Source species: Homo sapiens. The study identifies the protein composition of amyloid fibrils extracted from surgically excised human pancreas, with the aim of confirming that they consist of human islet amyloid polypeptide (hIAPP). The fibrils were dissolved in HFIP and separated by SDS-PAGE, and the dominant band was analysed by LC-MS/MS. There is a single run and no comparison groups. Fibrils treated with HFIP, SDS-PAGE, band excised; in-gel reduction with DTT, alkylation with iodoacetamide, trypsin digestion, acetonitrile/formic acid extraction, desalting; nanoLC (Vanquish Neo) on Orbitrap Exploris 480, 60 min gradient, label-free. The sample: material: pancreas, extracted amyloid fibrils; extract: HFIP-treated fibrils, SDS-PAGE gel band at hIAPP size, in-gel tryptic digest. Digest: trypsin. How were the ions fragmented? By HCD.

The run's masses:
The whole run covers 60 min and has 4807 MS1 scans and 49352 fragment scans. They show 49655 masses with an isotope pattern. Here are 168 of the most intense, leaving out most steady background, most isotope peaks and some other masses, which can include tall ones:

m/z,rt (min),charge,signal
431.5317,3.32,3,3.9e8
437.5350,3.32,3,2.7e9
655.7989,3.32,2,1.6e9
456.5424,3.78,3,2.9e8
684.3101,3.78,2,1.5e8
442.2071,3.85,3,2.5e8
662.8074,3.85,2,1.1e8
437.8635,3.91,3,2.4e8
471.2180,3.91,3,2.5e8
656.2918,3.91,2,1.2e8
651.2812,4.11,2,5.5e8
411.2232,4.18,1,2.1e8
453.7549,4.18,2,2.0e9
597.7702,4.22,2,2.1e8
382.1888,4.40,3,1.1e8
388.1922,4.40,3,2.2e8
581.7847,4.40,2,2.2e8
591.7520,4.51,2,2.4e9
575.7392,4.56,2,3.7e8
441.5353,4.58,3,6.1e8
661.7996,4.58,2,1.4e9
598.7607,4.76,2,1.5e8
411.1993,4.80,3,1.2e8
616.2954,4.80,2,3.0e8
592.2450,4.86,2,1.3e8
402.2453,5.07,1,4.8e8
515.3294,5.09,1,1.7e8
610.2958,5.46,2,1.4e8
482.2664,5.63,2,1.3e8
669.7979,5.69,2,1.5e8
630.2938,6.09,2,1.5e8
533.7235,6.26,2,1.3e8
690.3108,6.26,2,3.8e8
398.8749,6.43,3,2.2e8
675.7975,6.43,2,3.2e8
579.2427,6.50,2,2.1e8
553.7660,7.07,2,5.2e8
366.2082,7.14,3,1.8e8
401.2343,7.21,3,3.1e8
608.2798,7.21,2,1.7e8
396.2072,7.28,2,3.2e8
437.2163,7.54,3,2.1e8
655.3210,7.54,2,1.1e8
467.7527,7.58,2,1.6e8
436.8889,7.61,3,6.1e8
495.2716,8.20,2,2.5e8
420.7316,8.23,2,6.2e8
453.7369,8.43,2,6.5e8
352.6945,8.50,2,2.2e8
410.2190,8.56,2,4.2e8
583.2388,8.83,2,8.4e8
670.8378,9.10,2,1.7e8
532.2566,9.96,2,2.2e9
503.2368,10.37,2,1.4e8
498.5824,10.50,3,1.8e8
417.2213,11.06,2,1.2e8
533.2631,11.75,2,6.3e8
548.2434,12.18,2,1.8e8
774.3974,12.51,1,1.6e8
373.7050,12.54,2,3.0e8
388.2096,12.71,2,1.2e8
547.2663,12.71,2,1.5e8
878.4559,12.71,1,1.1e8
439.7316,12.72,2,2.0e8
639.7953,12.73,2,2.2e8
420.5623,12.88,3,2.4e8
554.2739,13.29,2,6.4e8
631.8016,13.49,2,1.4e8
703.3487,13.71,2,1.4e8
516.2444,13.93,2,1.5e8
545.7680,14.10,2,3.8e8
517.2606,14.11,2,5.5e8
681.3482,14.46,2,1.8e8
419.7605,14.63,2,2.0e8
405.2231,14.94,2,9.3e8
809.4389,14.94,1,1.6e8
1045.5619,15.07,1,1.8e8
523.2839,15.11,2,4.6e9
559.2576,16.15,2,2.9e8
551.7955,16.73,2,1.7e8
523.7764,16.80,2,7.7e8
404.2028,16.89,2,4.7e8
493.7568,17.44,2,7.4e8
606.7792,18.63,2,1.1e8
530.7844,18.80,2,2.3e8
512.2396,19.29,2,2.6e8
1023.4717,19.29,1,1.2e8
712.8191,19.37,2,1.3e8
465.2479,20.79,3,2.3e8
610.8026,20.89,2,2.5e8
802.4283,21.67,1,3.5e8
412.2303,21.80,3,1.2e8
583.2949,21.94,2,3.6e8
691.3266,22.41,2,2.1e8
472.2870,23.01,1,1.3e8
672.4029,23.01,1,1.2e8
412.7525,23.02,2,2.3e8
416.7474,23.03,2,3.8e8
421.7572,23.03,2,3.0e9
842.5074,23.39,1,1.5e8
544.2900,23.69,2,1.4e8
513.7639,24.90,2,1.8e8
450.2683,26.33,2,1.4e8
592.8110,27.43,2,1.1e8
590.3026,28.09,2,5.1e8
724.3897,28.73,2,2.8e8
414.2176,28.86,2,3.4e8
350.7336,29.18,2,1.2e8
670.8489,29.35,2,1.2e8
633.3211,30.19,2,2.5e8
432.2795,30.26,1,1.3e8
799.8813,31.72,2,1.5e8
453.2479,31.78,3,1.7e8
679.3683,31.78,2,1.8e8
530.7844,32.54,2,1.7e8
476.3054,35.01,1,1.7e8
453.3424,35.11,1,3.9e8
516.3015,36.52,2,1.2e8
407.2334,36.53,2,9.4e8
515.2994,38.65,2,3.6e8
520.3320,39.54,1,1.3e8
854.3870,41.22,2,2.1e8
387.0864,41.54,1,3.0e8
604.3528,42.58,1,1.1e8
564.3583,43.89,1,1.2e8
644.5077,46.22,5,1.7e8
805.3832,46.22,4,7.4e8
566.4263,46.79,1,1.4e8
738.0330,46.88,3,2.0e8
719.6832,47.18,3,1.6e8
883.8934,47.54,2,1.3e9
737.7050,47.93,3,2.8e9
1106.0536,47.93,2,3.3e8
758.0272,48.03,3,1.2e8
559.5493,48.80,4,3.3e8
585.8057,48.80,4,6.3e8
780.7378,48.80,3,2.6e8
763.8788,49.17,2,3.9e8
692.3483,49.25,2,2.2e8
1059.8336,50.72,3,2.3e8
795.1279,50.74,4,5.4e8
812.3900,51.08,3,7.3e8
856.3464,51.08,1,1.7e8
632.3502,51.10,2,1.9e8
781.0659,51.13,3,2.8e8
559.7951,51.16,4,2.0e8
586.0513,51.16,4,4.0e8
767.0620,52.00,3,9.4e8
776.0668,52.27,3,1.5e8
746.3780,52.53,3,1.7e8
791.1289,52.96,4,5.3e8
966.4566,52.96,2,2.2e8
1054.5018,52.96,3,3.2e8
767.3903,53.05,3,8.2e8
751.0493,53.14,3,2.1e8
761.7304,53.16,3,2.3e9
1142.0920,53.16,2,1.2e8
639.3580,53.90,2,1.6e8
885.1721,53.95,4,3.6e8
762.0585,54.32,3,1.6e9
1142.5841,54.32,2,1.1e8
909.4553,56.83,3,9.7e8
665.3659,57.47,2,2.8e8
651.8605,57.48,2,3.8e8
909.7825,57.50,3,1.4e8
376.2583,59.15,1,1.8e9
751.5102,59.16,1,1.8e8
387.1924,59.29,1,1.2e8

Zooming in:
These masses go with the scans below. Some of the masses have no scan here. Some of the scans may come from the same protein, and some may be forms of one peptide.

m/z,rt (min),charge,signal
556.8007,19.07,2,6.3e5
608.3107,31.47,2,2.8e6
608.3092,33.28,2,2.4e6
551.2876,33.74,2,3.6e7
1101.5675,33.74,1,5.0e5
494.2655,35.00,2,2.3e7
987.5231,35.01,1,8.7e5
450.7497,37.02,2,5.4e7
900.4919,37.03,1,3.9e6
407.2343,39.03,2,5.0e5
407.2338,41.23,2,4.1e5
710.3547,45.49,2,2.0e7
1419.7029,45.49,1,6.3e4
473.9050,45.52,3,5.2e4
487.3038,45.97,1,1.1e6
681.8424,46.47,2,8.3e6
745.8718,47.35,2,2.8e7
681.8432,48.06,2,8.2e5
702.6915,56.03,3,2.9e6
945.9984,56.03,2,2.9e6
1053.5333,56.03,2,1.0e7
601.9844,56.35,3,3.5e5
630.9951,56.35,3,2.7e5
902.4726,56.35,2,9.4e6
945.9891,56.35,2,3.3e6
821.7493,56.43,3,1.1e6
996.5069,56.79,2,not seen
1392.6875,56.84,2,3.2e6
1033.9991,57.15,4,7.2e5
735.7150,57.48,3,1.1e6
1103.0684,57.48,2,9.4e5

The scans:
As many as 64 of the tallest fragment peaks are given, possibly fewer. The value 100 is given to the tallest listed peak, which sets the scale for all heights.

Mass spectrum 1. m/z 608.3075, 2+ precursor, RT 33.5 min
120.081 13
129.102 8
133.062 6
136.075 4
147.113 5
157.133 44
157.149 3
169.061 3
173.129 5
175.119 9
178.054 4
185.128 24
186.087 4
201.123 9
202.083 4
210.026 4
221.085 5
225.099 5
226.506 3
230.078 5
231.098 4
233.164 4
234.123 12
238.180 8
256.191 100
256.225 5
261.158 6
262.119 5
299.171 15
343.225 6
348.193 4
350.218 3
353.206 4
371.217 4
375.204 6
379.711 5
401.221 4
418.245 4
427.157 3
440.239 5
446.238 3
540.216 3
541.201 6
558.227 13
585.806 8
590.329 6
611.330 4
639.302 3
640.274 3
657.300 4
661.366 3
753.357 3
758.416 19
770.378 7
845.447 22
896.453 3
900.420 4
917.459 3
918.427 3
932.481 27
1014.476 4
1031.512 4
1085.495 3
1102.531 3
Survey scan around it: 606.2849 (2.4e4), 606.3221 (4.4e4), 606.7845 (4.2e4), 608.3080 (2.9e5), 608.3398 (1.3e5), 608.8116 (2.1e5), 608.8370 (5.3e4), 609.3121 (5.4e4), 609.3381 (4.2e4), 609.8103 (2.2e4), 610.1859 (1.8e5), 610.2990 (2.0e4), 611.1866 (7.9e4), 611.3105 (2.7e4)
Peak labels:
133.06: y1
558.23: y5
657.30: y6
770.38: y7
917.46: y8
1102.53: y10
185.13: b2
299.17: b3
446.24: b4
230.08: y2-NH3
540.22: y5-H2O
541.20: y5-NH3
640.27: y6-NH3
753.36: y7-NH3
900.42: y8-NH3
1014.48: y9-NH3
1085.50: y10-NH3
157.13: a2
418.25: a4
350.22: int. LVH
375.20: int. NFL
120.08: Imm-F
First choice: LANFLVHSSNN
Estimated probability: 99%
Other contenders: nothing close
Source protein: Islet amyloid polypeptide (IAPP, P10997)

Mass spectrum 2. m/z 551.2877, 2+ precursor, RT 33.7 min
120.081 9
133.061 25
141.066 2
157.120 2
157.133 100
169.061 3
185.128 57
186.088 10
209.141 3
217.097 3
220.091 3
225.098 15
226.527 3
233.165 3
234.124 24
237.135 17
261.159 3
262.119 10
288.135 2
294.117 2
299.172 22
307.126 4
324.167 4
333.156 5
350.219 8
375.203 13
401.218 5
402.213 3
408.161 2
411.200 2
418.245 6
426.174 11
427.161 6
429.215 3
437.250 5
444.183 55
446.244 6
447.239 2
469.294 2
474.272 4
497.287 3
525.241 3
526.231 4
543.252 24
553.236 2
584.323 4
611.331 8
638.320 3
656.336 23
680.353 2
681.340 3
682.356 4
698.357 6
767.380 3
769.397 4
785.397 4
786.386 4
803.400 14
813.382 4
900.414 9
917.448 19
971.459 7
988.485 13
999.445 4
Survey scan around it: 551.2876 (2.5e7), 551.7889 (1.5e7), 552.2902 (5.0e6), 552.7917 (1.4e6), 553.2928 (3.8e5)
Compared with scan 1, this peptide measures about 114.04 Da lighter. Recurring here: scan 1's b2, b3, b4 and y1. Shifted by that mass: that scan's y5 to 444.18 (y4 here), y6 to 543.25 (y5 here), y7 to 656.34 (y6 here), y10 to 988.49 (y9 here).
Peak labels:
133.06: y1
220.09: y2
307.13: y3
444.18: y4
543.25: y5
656.34: y6
803.40: y7
917.45: y8
988.49: y9
185.13: b2
299.17: b3
446.24: b4
426.17: y4-H2O
427.16: y4-NH3
525.24: y5-H2O
526.23: y5-NH3
638.32: y6-H2O
785.40: y7-H2O
900.41: y8-NH3
971.46: y9-NH3
429.22: b4-NH3
157.13: a2
418.25: a4
186.09: int. AN
209.14: int. VH-CO
225.10: int. HS
233.17: int. FL-CO
234.12: int. NF-CO
237.14: int. VH
261.16: int. FL
262.12: int. NF
324.17: int. VHS
333.16: int. ANF
350.22: int. LVH
375.20: int. NFL
411.20: int. VHSS
437.25: int. LVHS
474.27: int. NFLV
497.29: int. FLVH
120.08: Imm-F
First choice: LANFLVHSSN
Estimated probability: 99%
Other contenders: nothing close
Source protein: Islet amyloid polypeptide (IAPP, P10997)

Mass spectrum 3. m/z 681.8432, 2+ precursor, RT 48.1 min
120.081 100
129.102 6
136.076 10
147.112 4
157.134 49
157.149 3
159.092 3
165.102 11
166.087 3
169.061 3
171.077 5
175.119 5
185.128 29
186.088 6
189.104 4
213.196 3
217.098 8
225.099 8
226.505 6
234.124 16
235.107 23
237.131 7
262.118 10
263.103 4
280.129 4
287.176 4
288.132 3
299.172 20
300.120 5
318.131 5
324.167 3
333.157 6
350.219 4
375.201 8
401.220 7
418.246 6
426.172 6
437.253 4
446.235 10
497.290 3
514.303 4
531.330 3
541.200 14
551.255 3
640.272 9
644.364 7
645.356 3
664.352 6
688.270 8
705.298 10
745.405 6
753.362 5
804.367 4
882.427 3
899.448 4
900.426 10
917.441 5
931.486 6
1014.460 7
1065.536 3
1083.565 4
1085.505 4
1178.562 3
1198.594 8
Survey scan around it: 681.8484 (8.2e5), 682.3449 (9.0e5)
Against scan 1, the neutral mass is about 147.07 Da heavier. Recurring here: scan 1's b2, b3 and b4. Shifted by that mass: scan 1's y1 to 280.13 (y2 here), y5 to 705.30 (y6 here), y6 to 804.37 (y7 here), y7 to 917.44 (y8 here).
Peak labels:
166.09: y1
280.13: y2
705.30: y6
804.37: y7
917.44: y8
1178.56: y10
185.13: b2
299.17: b3
446.24: b4
1083.57: b10
262.12: y2-H2O
263.10: y2-NH3
688.27: y6-NH3
899.45: y8-H2O
900.43: y8-NH3
1065.54: b10-H2O
157.13: a2
418.25: a4
186.09: int. AN
225.10: int. HS
324.17: int. VHS
333.16: int. ANF
350.22: int. LVH
375.20: int. NFL
426.17: int. HSSN
437.25: int. LVHS
497.29: int. FLVH
120.08: Imm-F
First choice: LANFLVHSSNNF
Estimated probability: 99%
Other contenders: nothing close
Source protein: Islet amyloid polypeptide (IAPP, P10997)

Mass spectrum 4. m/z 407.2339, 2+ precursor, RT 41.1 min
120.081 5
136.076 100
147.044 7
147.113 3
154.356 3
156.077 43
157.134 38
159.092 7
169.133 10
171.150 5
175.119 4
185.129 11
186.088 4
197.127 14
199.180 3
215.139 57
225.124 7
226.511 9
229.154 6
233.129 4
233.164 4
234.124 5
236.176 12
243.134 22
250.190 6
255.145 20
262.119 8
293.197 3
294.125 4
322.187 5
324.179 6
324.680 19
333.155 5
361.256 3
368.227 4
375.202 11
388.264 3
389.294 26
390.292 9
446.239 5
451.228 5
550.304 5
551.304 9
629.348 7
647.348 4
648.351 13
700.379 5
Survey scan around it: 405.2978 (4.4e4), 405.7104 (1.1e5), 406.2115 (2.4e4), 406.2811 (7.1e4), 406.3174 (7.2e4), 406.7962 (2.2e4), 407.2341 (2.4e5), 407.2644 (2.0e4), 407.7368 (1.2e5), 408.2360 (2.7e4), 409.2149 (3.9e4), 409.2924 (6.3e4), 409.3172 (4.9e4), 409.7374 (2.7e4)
Relative to scan 2, the neutral mass is about 288.11 Da lighter. Shared peaks include that scan's b2 and b4. Shifted by that mass: that scan's y4 to 156.08 (y1 here), y5 to 255.15 (y2 here), y6 to 368.23 (y3 here), y8 to 629.35 (y5 here), y9 to 700.38 (y6 here).
Peak labels:
156.08: y1
255.15: y2
368.23: y3
629.35: y5
700.38: y6
185.13: b2
446.24: b4
157.13: a2
333.16: int. ANF
375.20: int. NFL
120.08: Imm-F
First choice: LANFLVH
Estimated probability: 95%
Other contenders: nothing close
Source protein: Islet amyloid polypeptide (IAPP, P10997)

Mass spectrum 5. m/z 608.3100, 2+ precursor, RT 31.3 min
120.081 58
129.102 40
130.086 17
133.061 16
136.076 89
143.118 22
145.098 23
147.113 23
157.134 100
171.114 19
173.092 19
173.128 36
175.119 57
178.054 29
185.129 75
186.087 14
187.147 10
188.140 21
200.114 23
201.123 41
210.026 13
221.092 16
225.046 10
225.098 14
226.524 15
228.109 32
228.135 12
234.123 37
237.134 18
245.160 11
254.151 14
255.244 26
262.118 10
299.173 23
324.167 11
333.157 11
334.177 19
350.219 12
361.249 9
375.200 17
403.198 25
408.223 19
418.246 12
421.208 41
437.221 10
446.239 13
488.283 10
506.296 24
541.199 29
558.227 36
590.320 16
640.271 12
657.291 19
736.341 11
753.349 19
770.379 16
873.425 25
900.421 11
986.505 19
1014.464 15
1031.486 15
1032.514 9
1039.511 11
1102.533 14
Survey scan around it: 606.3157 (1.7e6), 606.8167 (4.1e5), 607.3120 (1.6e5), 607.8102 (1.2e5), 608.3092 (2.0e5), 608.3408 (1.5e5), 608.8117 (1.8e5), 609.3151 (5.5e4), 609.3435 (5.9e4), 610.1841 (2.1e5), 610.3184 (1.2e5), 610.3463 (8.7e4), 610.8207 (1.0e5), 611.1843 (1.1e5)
Same precursor as scan 1, but 2 min earlier. The peaks in common include that scan's b2, b3, b4, y1, y5, y6, y7 and y10.
Peak labels:
133.06: y1
558.23: y5
657.29: y6
770.38: y7
1031.49: y9
1102.53: y10
185.13: b2
299.17: b3
446.24: b4
541.20: y5-NH3
640.27: y6-NH3
753.35: y7-NH3
900.42: y8-NH3
1014.46: y9-NH3
157.13: a2
418.25: a4
324.17: int. VHS
333.16: int. ANF
350.22: int. LVH
375.20: int. NFL
120.08: Imm-F
First choice: LANFLVHSSNN
Estimated probability: 99%
Other contenders: nothing close
Source protein: Islet amyloid polypeptide (IAPP, P10997)

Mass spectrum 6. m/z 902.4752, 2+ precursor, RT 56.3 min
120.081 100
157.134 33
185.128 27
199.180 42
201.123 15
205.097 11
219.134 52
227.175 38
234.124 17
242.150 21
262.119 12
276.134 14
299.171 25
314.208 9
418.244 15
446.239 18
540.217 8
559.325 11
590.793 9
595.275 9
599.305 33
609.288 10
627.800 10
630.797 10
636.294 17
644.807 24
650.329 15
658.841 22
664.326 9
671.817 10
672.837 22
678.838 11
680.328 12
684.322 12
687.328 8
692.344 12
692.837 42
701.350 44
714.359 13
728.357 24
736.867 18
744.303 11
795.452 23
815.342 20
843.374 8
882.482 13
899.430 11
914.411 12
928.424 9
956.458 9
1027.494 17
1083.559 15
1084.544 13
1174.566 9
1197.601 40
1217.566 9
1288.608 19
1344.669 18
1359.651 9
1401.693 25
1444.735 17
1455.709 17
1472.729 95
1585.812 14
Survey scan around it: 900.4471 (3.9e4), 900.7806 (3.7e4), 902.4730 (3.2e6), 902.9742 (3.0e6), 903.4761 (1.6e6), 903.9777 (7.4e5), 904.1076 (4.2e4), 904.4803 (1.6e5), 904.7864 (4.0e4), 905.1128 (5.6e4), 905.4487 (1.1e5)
Relative to scan 3, this peptide measures about 441.26 Da heavier. Recurring here: scan 3's b2, b3, b4 and b10.
Peak labels:
219.13: y2
185.13: b2
299.17: b3
446.24: b4
559.33: b5
795.45: b7
882.48: b8
1083.56: b10
1197.60: b11
599.31: b11(2+)
1344.67: b12
672.84: b12(2+)
1401.69: b13
701.35: b13(2+)
1472.73: b14
736.87: b14(2+)
1585.81: b15
201.12: y2-H2O
314.21: y3-H2O
590.79: b11-NH3(2+)
664.33: b12-NH3(2+)
692.34: b13-H2O(2+)
692.84: b13-NH3(2+)
1455.71: b14-NH3
728.36: b14-NH3(2+)
157.13: a2
418.24: a4
1444.74: a14
199.18: int. IL-CO
205.10: int. FG
227.18: int. IL
234.12: int. NF-CO
242.15: int. GAI
262.12: int. NF
276.13: int. FGA
120.08: Imm-F
First choice: LANFLVHSSNNFGAILS
Estimated probability: 99%
Other contenders: nothing close
Source protein: Islet amyloid polypeptide (IAPP, P10997)

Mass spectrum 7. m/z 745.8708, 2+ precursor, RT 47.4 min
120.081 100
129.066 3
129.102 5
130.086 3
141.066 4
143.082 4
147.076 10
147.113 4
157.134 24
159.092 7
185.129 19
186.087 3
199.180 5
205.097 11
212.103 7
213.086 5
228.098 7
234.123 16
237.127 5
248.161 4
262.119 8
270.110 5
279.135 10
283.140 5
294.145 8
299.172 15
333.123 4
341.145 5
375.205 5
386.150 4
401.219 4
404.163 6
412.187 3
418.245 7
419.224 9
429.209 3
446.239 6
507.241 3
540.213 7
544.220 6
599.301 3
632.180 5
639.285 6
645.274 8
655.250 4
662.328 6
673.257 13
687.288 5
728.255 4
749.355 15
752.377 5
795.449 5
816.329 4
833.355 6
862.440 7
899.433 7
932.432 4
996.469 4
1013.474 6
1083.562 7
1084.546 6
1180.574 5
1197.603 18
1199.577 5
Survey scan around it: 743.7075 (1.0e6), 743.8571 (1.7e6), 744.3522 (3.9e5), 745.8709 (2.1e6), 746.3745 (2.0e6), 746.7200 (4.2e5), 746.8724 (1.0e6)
Relative to scan 3, this peptide measures about 128.06 Da heavier. Recurring here: that scan's b2, b3, b4 and b10. Shifted by that mass: scan 3's y1 to 294.15 (y3 here), y6 to 833.36 (y8 here), y7 to 932.43 (y9 here).
Peak labels:
147.08: y2
294.15: y3
833.36: y8
932.43: y9
185.13: b2
299.17: b3
446.24: b4
795.45: b7
1083.56: b10
1197.60: b11
599.30: b11(2+)
129.07: y2-H2O
816.33: y8-NH3
429.21: b4-NH3
1180.57: b11-NH3
157.13: a2
418.25: a4
186.09: int. AN
205.10: int. FG
234.12: int. NF-CO
262.12: int. NF
375.21: int. NFL
120.08: Imm-F
First choice: LANFLVHSSNNFGA
Estimated probability: 99%
Other contenders: nothing close
Source protein: Islet amyloid polypeptide (IAPP, P10997)

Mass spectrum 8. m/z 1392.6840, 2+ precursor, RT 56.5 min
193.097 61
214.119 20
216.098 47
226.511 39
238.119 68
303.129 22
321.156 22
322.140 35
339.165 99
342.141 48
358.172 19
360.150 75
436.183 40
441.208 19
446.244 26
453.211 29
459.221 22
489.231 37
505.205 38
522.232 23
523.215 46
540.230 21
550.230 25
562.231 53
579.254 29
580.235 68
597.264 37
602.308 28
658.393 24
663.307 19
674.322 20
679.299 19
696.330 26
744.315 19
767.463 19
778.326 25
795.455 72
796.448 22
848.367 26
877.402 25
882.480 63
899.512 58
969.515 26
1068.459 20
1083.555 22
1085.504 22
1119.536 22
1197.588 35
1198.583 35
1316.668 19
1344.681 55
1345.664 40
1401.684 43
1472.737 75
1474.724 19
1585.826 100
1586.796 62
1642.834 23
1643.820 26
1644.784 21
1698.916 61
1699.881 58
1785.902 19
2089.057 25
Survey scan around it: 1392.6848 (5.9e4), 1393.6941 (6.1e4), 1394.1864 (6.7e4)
Compared with scan 6, the neutral mass is about 980.42 Da heavier. The peaks in common include scan 6's b7, b8, b10, b11, b12, b13, b14 and b15.
Peak labels:
446.24: b4
658.39: b6
795.46: b7
882.48: b8
969.52: b9
1083.56: b10
1197.59: b11
1344.68: b12
1401.68: b13
1472.74: b14
1585.83: b15
1698.92: b16
1785.90: b17
322.14: y3-H2O
436.18: y4-H2O
523.22: y5-H2O
580.24: y6-H2O
679.30: y7-H2O
1068.46: y11-H2O
1316.67: a12
303.13: int. STN
358.17: int. NVGS
360.15: int. GSNT
1198.58: b11 iso1
First choice: LANFLVHSSNNFGAILSSTNVGSNTYG
Estimated probability: 99%
Other contenders: nothing close
Source protein: Islet amyloid polypeptide (IAPP, P10997)

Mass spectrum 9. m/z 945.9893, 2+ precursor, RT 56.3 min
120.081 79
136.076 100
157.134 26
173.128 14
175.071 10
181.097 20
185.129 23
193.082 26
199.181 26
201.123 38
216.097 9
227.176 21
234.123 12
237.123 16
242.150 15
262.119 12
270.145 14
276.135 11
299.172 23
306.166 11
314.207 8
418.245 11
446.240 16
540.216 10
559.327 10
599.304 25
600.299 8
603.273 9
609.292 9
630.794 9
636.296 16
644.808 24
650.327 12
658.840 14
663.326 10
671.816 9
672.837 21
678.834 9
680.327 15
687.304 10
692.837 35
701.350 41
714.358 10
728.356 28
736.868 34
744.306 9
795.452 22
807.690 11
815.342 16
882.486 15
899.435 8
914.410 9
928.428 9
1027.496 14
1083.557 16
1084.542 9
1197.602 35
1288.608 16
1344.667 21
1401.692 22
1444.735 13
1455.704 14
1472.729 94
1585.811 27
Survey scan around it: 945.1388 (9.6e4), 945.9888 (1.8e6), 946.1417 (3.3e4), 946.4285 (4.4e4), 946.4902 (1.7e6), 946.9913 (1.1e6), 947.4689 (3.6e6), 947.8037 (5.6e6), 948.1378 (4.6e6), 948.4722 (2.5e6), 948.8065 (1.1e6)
Compared with scan 6, this peptide measures about 87.03 Da heavier. The two peak together, so the shorter may have broken off the longer in the ion source. Recurring here: that scan's b11(2+), b12, b12(2+), b13, b13(2+), b14, b14(2+) and b15. Moved by the same mass: that scan's y2 to 306.17 (y3 here).
Peak labels:
193.08: y2
306.17: y3
185.13: b2
299.17: b3
446.24: b4
559.33: b5
795.45: b7
882.49: b8
1083.56: b10
1197.60: b11
599.30: b11(2+)
1344.67: b12
672.84: b12(2+)
1401.69: b13
701.35: b13(2+)
1472.73: b14
736.87: b14(2+)
1585.81: b15
175.07: y2-H2O
692.84: b13-NH3(2+)
1455.70: b14-NH3
728.36: b14-NH3(2+)
157.13: a2
418.25: a4
1444.74: a14
173.13: int. LS-CO
199.18: int. IL-CO
201.12: int. LS
227.18: int. IL
234.12: int. NF-CO
242.15: int. GAI
262.12: int. NF
276.14: int. FGA
314.21: int. ILS
120.08: Imm-F
First choice: LANFLVHSSNNFGAILSS
Estimated probability: 99%
Other contenders: nothing close
Source protein: Islet amyloid polypeptide (IAPP, P10997)

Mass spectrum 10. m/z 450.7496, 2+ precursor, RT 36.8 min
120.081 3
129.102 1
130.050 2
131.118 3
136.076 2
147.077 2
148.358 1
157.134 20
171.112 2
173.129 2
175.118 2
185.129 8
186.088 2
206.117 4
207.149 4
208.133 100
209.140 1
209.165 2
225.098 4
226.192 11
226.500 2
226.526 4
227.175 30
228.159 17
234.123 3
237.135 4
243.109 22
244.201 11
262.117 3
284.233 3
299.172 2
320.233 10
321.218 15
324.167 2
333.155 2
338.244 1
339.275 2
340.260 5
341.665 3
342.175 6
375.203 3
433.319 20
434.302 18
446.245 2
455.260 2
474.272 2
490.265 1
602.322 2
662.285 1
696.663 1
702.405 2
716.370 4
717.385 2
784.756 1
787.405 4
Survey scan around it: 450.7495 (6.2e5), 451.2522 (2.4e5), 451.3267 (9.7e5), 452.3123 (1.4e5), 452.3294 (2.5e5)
Against scan 4, the neutral mass is about 87.03 Da heavier. Recurring here: scan 4's b2 and b4. Moved by the same mass: that scan's y1 to 243.11 (y2 here), y2 to 342.18 (y3 here), y3 to 455.26 (y4 here), y5 to 716.37 (y6 here), y6 to 787.41 (y7 here).
Peak labels:
243.11: y2
342.18: y3
455.26: y4
602.32: y5
716.37: y6
787.41: y7
185.13: b2
299.17: b3
446.25: b4
225.10: y2-H2O
324.17: y3-H2O
157.13: a2
333.16: int. ANF
375.20: int. NFL
474.27: int. NFLV
120.08: Imm-F
First choice: LANFLVHS
Estimated probability: 99%
Other contenders: nothing close
Source protein: Islet amyloid polypeptide (IAPP, P10997)

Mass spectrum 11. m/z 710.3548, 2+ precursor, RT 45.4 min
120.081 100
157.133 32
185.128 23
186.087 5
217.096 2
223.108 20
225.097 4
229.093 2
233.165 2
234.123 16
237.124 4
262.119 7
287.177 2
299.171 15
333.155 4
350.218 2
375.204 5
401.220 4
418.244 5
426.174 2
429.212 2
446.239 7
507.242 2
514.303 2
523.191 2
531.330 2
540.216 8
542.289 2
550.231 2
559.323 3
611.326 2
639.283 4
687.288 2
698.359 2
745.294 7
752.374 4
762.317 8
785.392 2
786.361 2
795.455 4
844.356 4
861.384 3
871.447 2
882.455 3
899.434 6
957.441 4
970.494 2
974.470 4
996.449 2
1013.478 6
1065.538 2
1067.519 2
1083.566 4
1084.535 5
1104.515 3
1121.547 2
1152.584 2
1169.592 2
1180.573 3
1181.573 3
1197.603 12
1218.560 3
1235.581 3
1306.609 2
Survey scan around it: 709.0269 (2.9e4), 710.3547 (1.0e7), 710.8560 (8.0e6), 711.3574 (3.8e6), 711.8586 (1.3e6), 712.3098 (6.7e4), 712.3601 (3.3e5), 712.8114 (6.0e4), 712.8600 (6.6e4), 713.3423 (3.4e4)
Compared with scan 3, the neutral mass is about 57.02 Da heavier. Recurring here: that scan's b2, b3, b4 and b10. Shifted by that mass: that scan's y1 to 223.11 (y2 here), y6 to 762.32 (y7 here), y7 to 861.38 (y8 here), y8 to 974.47 (y9 here), y10 to 1235.58 (y11 here).
Peak labels:
223.11: y2
762.32: y7
861.38: y8
974.47: y9
1121.55: y10
1235.58: y11
1306.61: y12
185.13: b2
299.17: b3
446.24: b4
559.32: b5
795.46: b7
1083.57: b10
1197.60: b11
745.29: y7-NH3
844.36: y8-NH3
957.44: y9-NH3
1104.52: y10-NH3
1218.56: y11-NH3
429.21: b4-NH3
1180.57: b11-NH3
157.13: a2
418.24: a4
531.33: a5
186.09: int. AN
225.10: int. HS
229.09: int. NN
234.12: int. NF-CO
262.12: int. NF
333.16: int. ANF
350.22: int. LVH
375.20: int. NFL
426.17: int. HSSN
120.08: Imm-F
1181.57: b11-NH3 iso1
First choice: LANFLVHSSNNFG
Estimated probability: 99%
Other contenders: nothing close
Source protein: Islet amyloid polypeptide (IAPP, P10997)

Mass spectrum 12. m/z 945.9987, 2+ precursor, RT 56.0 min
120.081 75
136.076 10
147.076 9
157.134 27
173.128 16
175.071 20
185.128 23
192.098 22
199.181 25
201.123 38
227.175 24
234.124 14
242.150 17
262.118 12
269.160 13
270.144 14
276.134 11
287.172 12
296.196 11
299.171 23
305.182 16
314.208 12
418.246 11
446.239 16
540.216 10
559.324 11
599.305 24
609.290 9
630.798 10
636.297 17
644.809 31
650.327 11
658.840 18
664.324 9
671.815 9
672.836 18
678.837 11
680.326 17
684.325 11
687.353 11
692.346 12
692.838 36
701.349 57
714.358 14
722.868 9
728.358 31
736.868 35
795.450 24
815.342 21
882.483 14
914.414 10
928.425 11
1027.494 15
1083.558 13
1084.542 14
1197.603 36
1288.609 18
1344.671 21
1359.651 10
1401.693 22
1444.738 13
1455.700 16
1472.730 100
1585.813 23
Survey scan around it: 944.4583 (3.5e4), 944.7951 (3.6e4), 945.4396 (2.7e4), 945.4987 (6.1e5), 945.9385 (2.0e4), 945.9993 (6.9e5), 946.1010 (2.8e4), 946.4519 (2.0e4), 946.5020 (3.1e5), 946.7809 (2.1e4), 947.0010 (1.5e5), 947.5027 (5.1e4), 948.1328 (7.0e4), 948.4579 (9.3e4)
Same precursor as scan 9 and at about the same time. The peaks in common include that scan's b11(2+), b12, b12(2+), b13, b13(2+), b14, b14(2+) and b15.
Peak labels:
185.13: b2
299.17: b3
446.24: b4
559.32: b5
795.45: b7
882.48: b8
1083.56: b10
1197.60: b11
599.31: b11(2+)
1344.67: b12
672.84: b12(2+)
1401.69: b13
701.35: b13(2+)
1472.73: b14
736.87: b14(2+)
1585.81: b15
175.07: y2-H2O
664.32: b12-NH3(2+)
692.35: b13-H2O(2+)
692.84: b13-NH3(2+)
1455.70: b14-NH3
728.36: b14-NH3(2+)
157.13: a2
418.25: a4
1444.74: a14
173.13: int. LS-CO
199.18: int. IL-CO
201.12: int. LS
227.18: int. IL
234.12: int. NF-CO
242.15: int. GAI
262.12: int. NF
276.13: int. FGA
296.20: int. ILS-H2O
314.21: int. ILS
120.08: Imm-F
First choice: LANFLVHSSNNFGAILSS
Estimated probability: 90%
Other contenders: nothing close
Source protein: Islet amyloid polypeptide (IAPP, P10997)

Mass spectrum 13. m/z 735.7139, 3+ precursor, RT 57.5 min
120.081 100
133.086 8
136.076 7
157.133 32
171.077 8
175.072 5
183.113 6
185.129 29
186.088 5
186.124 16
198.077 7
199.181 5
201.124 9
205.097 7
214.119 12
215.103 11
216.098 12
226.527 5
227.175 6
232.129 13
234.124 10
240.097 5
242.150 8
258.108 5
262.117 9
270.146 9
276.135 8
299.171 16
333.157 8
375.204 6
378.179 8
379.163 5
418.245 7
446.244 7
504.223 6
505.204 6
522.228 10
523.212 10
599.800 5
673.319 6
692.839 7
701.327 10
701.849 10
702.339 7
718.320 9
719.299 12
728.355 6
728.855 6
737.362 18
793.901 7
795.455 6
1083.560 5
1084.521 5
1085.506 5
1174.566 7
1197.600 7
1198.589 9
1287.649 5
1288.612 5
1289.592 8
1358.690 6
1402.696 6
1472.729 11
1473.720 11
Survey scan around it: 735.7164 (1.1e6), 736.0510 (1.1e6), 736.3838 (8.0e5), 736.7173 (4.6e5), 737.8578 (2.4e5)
Relative to scan 12, the neutral mass is about 314.14 Da heavier. The peaks in common include that scan's b2, b3, b4, b7, b10, b11 and b14.
Peak labels:
232.13: y2
185.13: b2
299.17: b3
446.24: b4
795.46: b7
1083.56: b10
1197.60: b11
1472.73: b14
214.12: y2-H2O
215.10: y2-NH3
692.84: b13-NH3(2+)
728.36: b14-NH3(2+)
157.13: a2
418.25: a4
242.15: int. GAI
276.14: int. FGA
333.16: int. ANF
375.20: int. NFL
120.08: Imm-F
728.86: b14-NH3(2+) iso1
1473.72: b14 iso1
First choice: LANFLVHSSNNFGAILSSTNV
Estimated probability: 90%
Other contenders: nothing close
Source protein: Islet amyloid polypeptide (IAPP, P10997)

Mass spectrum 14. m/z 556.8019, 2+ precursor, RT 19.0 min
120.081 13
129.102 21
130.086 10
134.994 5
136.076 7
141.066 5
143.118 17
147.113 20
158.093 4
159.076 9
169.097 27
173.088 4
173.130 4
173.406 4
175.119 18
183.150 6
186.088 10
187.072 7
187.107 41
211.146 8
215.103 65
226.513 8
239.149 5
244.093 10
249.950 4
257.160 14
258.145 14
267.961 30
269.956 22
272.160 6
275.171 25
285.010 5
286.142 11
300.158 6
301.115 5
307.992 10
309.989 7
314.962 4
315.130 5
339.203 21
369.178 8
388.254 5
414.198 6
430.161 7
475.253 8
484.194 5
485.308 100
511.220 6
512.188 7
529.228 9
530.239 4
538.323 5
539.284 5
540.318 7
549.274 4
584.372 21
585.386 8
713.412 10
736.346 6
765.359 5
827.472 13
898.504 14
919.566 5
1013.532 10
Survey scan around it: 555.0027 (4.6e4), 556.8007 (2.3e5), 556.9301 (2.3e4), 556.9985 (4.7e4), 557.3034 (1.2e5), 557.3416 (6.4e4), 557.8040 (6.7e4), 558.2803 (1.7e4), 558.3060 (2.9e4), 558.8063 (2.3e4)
Peak labels:
147.11: y1
275.17: y2
388.25: y3
485.31: y4
584.37: y5
713.41: y6
827.47: y7
898.50: y8
1013.53: y9
215.10: b2
286.14: b3
529.23: b5
129.10: y1-H2O
130.09: y1-NH3
257.16: y2-H2O
511.22: b5-H2O
187.11: a2
258.15: a3
158.09: int. AN-CO
159.08: int. DA-CO
183.15: int. PI-CO
186.09: int. AN
187.07: int. DA
211.15: int. PI
244.09: int. NE
301.12: int. DAN
315.13: int. ANE
339.20: int. PIQ
414.20: int. ANEV
First choice: VDANEVPIQK
Estimated probability: 99%
Other contenders: nothing close
Source protein: Glycine amidinotransferase, mitochondrial (GATM, P50440)

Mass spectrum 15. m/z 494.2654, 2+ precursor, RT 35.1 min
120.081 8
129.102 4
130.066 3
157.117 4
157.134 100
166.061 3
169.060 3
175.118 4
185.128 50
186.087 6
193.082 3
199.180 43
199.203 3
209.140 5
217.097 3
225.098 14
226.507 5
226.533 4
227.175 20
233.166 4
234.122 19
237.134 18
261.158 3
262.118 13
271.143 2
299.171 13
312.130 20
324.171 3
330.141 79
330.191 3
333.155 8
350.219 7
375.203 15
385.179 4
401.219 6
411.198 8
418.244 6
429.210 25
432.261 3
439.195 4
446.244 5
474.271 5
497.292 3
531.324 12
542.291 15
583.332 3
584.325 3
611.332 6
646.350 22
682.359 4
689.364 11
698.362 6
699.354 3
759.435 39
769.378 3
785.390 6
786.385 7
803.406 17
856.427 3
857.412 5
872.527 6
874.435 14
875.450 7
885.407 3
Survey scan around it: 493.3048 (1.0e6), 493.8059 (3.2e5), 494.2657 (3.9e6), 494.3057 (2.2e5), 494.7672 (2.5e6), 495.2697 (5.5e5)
Compared with scan 10, this peptide measures about 87.03 Da heavier. The peaks in common include that scan's b2, b3 and b4. Moved by the same mass: scan 10's y2 to 330.14 (y3 here), y3 to 429.21 (y4 here), y4 to 542.29 (y5 here), y5 to 689.36 (y6 here), y6 to 803.41 (y7 here).
Peak labels:
193.08: y2
330.14: y3
429.21: y4
542.29: y5
689.36: y6
803.41: y7
874.44: y8
185.13: b2
299.17: b3
446.24: b4
312.13: y3-H2O
411.20: y4-H2O
785.39: y7-H2O
786.39: y7-NH3
856.43: y8-H2O
857.41: y8-NH3
157.13: a2
418.24: a4
186.09: int. AN
209.14: int. VH-CO
225.10: int. HS
233.17: int. FL-CO
234.12: int. NF-CO
237.13: int. VH
261.16: int. FL
262.12: int. NF
333.16: int. ANF
350.22: int. LVH
375.20: int. NFL
474.27: int. NFLV
120.08: Imm-F
First choice: LANFLVHSS
Estimated probability: 99%
Other contenders: nothing close
Source protein: Islet amyloid polypeptide (IAPP, P10997)

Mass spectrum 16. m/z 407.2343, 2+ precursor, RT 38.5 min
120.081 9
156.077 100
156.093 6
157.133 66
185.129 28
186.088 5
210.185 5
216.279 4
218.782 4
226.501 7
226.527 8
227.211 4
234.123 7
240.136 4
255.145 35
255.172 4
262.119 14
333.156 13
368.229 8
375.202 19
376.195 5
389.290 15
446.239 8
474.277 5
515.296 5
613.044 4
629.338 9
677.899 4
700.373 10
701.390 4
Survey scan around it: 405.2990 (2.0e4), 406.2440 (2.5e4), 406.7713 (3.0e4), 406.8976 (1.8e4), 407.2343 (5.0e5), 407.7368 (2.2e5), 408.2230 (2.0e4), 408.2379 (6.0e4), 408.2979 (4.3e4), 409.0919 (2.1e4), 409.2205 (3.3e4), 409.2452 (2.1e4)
Same precursor as scan 4, but 3 min earlier. Shared peaks include scan 4's b2, b4, y1, y2, y3, y5 and y6.
Peak labels:
156.08: y1
255.15: y2
368.23: y3
515.30: y4
629.34: y5
700.37: y6
185.13: b2
446.24: b4
157.13: a2
186.09: int. AN
234.12: int. NF-CO
262.12: int. NF
333.16: int. ANF
375.20: int. NFL
120.08: Imm-F
First choice: LANFLVH
Estimated probability: 99%
Other contenders: nothing close
Source protein: Islet amyloid polypeptide (IAPP, P10997)

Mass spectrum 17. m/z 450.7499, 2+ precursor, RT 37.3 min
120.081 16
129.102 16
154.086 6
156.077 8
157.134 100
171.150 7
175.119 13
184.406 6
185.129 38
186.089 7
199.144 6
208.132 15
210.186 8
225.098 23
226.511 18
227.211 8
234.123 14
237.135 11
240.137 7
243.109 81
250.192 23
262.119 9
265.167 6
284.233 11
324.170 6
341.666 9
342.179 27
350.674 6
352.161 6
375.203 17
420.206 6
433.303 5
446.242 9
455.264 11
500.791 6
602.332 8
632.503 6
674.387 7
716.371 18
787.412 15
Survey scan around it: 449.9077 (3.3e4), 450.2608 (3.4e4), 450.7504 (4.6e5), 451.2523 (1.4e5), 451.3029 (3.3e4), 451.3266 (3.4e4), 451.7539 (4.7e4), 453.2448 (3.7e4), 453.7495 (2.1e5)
Same precursor as scan 10. Recurring here: that scan's b2, b4, y2, y3, y4, y5, y6 and y7.
Peak labels:
243.11: y2
342.18: y3
455.26: y4
602.33: y5
716.37: y6
787.41: y7
185.13: b2
446.24: b4
225.10: y2-H2O
324.17: y3-H2O
157.13: a2
186.09: int. AN
234.12: int. NF-CO
237.14: int. VH
262.12: int. NF
375.20: int. NFL
120.08: Imm-F
First choice: LANFLVHS
Estimated probability: 99%
Other contenders: nothing close
Source protein: Islet amyloid polypeptide (IAPP, P10997)

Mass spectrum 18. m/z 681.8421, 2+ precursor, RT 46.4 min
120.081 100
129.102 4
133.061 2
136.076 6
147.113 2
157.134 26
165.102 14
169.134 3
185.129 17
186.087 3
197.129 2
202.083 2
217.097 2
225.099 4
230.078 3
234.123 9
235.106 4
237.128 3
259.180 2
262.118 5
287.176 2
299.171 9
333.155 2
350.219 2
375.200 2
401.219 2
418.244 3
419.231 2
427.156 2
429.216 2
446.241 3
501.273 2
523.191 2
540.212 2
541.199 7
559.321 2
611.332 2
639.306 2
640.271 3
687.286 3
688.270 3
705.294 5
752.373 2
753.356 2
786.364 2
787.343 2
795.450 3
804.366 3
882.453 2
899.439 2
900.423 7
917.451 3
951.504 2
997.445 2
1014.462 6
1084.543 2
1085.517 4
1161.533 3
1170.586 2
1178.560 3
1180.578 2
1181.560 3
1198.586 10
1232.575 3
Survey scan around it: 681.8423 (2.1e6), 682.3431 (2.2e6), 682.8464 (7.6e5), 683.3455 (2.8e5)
The same precursor as scan 3, but 2 min earlier. Shared peaks include scan 3's b2, b3, b4, y6, y7, y8 and y10.
Peak labels:
705.29: y6
804.37: y7
917.45: y8
1178.56: y10
185.13: b2
299.17: b3
446.24: b4
559.32: b5
795.45: b7
262.12: y2-H2O
687.29: y6-H2O
688.27: y6-NH3
786.36: y7-H2O
787.34: y7-NH3
899.44: y8-H2O
900.42: y8-NH3
1161.53: y10-NH3
1232.58: y11-NH3
429.22: b4-NH3
951.50: b9-H2O
1180.58: b11-NH3
157.13: a2
418.24: a4
186.09: int. AN
202.08: int. SN
225.10: int. HS
333.16: int. ANF
350.22: int. LVH
375.20: int. NFL
120.08: Imm-F
First choice: LANFLVHSSNNF
Estimated probability: 99%
Other contenders: nothing close
Source protein: Islet amyloid polypeptide (IAPP, P10997)

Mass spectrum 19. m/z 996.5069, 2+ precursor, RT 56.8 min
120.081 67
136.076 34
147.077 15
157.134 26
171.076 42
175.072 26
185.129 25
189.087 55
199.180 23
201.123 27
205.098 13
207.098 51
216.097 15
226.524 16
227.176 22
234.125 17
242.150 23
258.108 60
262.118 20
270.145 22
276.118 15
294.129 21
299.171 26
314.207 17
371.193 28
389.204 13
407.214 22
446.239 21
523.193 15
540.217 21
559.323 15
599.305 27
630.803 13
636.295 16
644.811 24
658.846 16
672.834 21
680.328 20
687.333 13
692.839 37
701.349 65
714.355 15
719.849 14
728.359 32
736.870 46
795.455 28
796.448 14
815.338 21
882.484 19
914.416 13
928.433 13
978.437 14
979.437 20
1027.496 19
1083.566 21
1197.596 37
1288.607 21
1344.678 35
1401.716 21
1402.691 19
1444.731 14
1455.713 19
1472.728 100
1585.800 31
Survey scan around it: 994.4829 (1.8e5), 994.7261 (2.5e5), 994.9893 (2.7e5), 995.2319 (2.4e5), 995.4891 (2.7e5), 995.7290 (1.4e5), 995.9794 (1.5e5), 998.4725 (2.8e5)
Relative to scan 12, the neutral mass is about 101.02 Da heavier. Recurring here: scan 12's b11, b11(2+), b12, b12(2+), b13(2+), b14, b14(2+) and b15.
Peak labels:
207.10: y2
294.13: y3
407.21: y4
185.13: b2
299.17: b3
446.24: b4
559.32: b5
795.46: b7
882.48: b8
1083.57: b10
1197.60: b11
599.31: b11(2+)
1344.68: b12
672.83: b12(2+)
701.35: b13(2+)
1472.73: b14
736.87: b14(2+)
1585.80: b15
189.09: y2-H2O
276.12: y3-H2O
389.20: y4-H2O
692.84: b13-NH3(2+)
1455.71: b14-NH3
728.36: b14-NH3(2+)
157.13: a2
1444.73: a14
147.08: int. SS-CO
175.07: int. SS
199.18: int. IL-CO
201.12: int. LS
205.10: int. FG
227.18: int. IL
234.13: int. NF-CO
242.15: int. GAI
262.12: int. NF
314.21: int. ILS
120.08: Imm-F
First choice: LANFLVHSSNNFGAILSST
Estimated probability: 99%
Other contenders: nothing close
Source protein: Islet amyloid polypeptide (IAPP, P10997)

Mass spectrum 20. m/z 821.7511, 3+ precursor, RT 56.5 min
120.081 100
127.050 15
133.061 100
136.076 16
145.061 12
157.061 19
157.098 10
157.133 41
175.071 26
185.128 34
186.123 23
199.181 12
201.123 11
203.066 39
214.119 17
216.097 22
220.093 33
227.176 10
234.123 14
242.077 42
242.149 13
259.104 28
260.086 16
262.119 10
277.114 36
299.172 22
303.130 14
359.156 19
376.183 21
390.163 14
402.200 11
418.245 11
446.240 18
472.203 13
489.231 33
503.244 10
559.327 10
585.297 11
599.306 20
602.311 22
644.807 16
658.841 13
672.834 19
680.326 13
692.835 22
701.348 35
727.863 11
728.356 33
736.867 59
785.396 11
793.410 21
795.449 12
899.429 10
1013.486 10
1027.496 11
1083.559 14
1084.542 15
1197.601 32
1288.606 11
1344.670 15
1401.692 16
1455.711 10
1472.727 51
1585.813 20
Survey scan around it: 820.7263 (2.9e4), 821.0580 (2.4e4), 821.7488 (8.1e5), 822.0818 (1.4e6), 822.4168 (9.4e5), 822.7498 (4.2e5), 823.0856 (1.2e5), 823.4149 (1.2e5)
Relative to scan 13, the neutral mass is about 258.11 Da heavier. Recurring here: scan 13's b2, b3, b4, b7, b10, b11 and b14.
Peak labels:
133.06: y1
220.09: y2
277.11: y3
376.18: y4
185.13: b2
299.17: b3
446.24: b4
559.33: b5
795.45: b7
1083.56: b10
1197.60: b11
599.31: b11(2+)
1344.67: b12
672.83: b12(2+)
1401.69: b13
701.35: b13(2+)
1472.73: b14
736.87: b14(2+)
1585.81: b15
793.41: b15(2+)
203.07: y2-NH3
259.10: y3-H2O
260.09: y3-NH3
359.16: y4-NH3
692.84: b13-NH3(2+)
1455.71: b14-NH3
727.86: b14-H2O(2+)
728.36: b14-NH3(2+)
157.13: a2
418.25: a4
127.05: int. GS-H2O
145.06: int. GS
157.06: int. SS-H2O
157.10: int. VG
175.07: int. SS
186.12: int. NV-CO
199.18: int. IL-CO
201.12: int. LS
214.12: int. NV
216.10: int. TN
227.18: int. IL
234.12: int. NF-CO
242.15: int. GAI
262.12: int. NF
303.13: int. STN
390.16: int. SSTN
402.20: int. STNV
120.08: Imm-F
First choice: LANFLVHSSNNFGAILSSTNVGSN
Estimated probability: 99%
Other contenders: nothing close
Source protein: Islet amyloid polypeptide (IAPP, P10997)

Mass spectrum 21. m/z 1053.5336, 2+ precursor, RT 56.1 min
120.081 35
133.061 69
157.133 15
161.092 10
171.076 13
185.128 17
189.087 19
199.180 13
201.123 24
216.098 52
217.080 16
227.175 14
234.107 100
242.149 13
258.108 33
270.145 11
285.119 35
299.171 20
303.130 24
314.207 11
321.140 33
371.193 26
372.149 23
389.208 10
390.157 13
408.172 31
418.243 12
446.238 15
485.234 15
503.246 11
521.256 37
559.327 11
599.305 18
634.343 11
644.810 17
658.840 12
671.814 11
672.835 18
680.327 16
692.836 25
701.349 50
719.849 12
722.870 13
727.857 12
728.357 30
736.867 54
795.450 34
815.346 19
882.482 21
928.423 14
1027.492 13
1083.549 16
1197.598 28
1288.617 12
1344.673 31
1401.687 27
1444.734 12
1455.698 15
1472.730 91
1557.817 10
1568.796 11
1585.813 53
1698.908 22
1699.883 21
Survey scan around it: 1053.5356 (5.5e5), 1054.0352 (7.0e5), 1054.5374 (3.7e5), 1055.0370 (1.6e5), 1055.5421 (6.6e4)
Against scan 13, this peptide measures about 99.07 Da lighter. Recurring here: that scan's b2, b3, b4, b7, b10, b11 and b14. Moved by the same mass: scan 13's y2 to 133.06 (y1 here).
Peak labels:
133.06: y1
234.11: y2
321.14: y3
408.17: y4
521.26: y5
634.34: y6
185.13: b2
299.17: b3
446.24: b4
559.33: b5
795.45: b7
882.48: b8
1083.55: b10
1197.60: b11
599.31: b11(2+)
1344.67: b12
672.84: b12(2+)
1401.69: b13
701.35: b13(2+)
1472.73: b14
736.87: b14(2+)
1585.81: b15
1698.91: b16
216.10: y2-H2O
217.08: y2-NH3
303.13: y3-H2O
390.16: y4-H2O
503.25: y5-H2O
692.84: b13-NH3(2+)
1455.70: b14-NH3
727.86: b14-H2O(2+)
728.36: b14-NH3(2+)
1568.80: b15-NH3
157.13: a2
418.24: a4
1444.73: a14
1557.82: a15
161.09: int. ST-CO
171.08: int. ST-H2O
189.09: int. ST
199.18: int. IL-CO
201.12: int. LS
227.18: int. IL
242.15: int. GAI
314.21: int. ILS
120.08: Imm-F
First choice: LANFLVHSSNNFGAILSSTN
Estimated probability: 99%
Other contenders: nothing close
Source protein: Islet amyloid polypeptide (IAPP, P10997)

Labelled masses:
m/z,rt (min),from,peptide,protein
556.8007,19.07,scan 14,VDANEVPIQK,GATM
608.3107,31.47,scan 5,LANFLVHSSNN,IAPP
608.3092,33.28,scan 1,LANFLVHSSNN,IAPP
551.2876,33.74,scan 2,LANFLVHSSN,IAPP
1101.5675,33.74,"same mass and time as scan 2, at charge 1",LANFLVHSSN,IAPP
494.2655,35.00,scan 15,LANFLVHSS,IAPP
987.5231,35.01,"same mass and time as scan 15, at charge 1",LANFLVHSS,IAPP
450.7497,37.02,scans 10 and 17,LANFLVHS,IAPP
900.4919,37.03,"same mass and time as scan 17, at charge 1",LANFLVHS,IAPP
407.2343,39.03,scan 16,LANFLVH,IAPP
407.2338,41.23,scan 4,LANFLVH,IAPP
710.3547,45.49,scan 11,LANFLVHSSNNFG,IAPP
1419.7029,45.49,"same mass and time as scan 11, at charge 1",LANFLVHSSNNFG,IAPP
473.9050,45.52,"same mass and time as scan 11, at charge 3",LANFLVHSSNNFG,IAPP
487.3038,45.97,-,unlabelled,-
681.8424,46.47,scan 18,LANFLVHSSNNF,IAPP
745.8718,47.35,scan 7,LANFLVHSSNNFGA,IAPP
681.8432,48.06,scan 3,LANFLVHSSNNF,IAPP
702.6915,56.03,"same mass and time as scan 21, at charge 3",LANFLVHSSNNFGAILSSTN,IAPP
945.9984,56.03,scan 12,LANFLVHSSNNFGAILSS,IAPP
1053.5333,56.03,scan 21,LANFLVHSSNNFGAILSSTN,IAPP
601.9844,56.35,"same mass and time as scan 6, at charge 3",LANFLVHSSNNFGAILS,IAPP
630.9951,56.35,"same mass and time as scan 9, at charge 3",LANFLVHSSNNFGAILSS,IAPP
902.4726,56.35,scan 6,LANFLVHSSNNFGAILS,IAPP
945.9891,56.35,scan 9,LANFLVHSSNNFGAILSS,IAPP
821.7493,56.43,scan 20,LANFLVHSSNNFGAILSSTNVGSN,IAPP
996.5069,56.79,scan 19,LANFLVHSSNNFGAILSST,IAPP
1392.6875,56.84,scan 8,LANFLVHSSNNFGAILSSTNVGSNTYG,IAPP
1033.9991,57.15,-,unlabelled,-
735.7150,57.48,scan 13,LANFLVHSSNNFGAILSSTNV,IAPP
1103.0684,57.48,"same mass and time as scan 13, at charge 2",LANFLVHSSNNFGAILSSTNV,IAPP

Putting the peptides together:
- Scans 1, 2, 3, 4, 5, 6, 7, 8, 9, 10, 11, 12, 13, 15, 16, 17, 18, 19, 20 and 21: 15 peptides of Islet amyloid polypeptide (IAPP, P10997). These scans cover residues 45-71 of its 89 residues.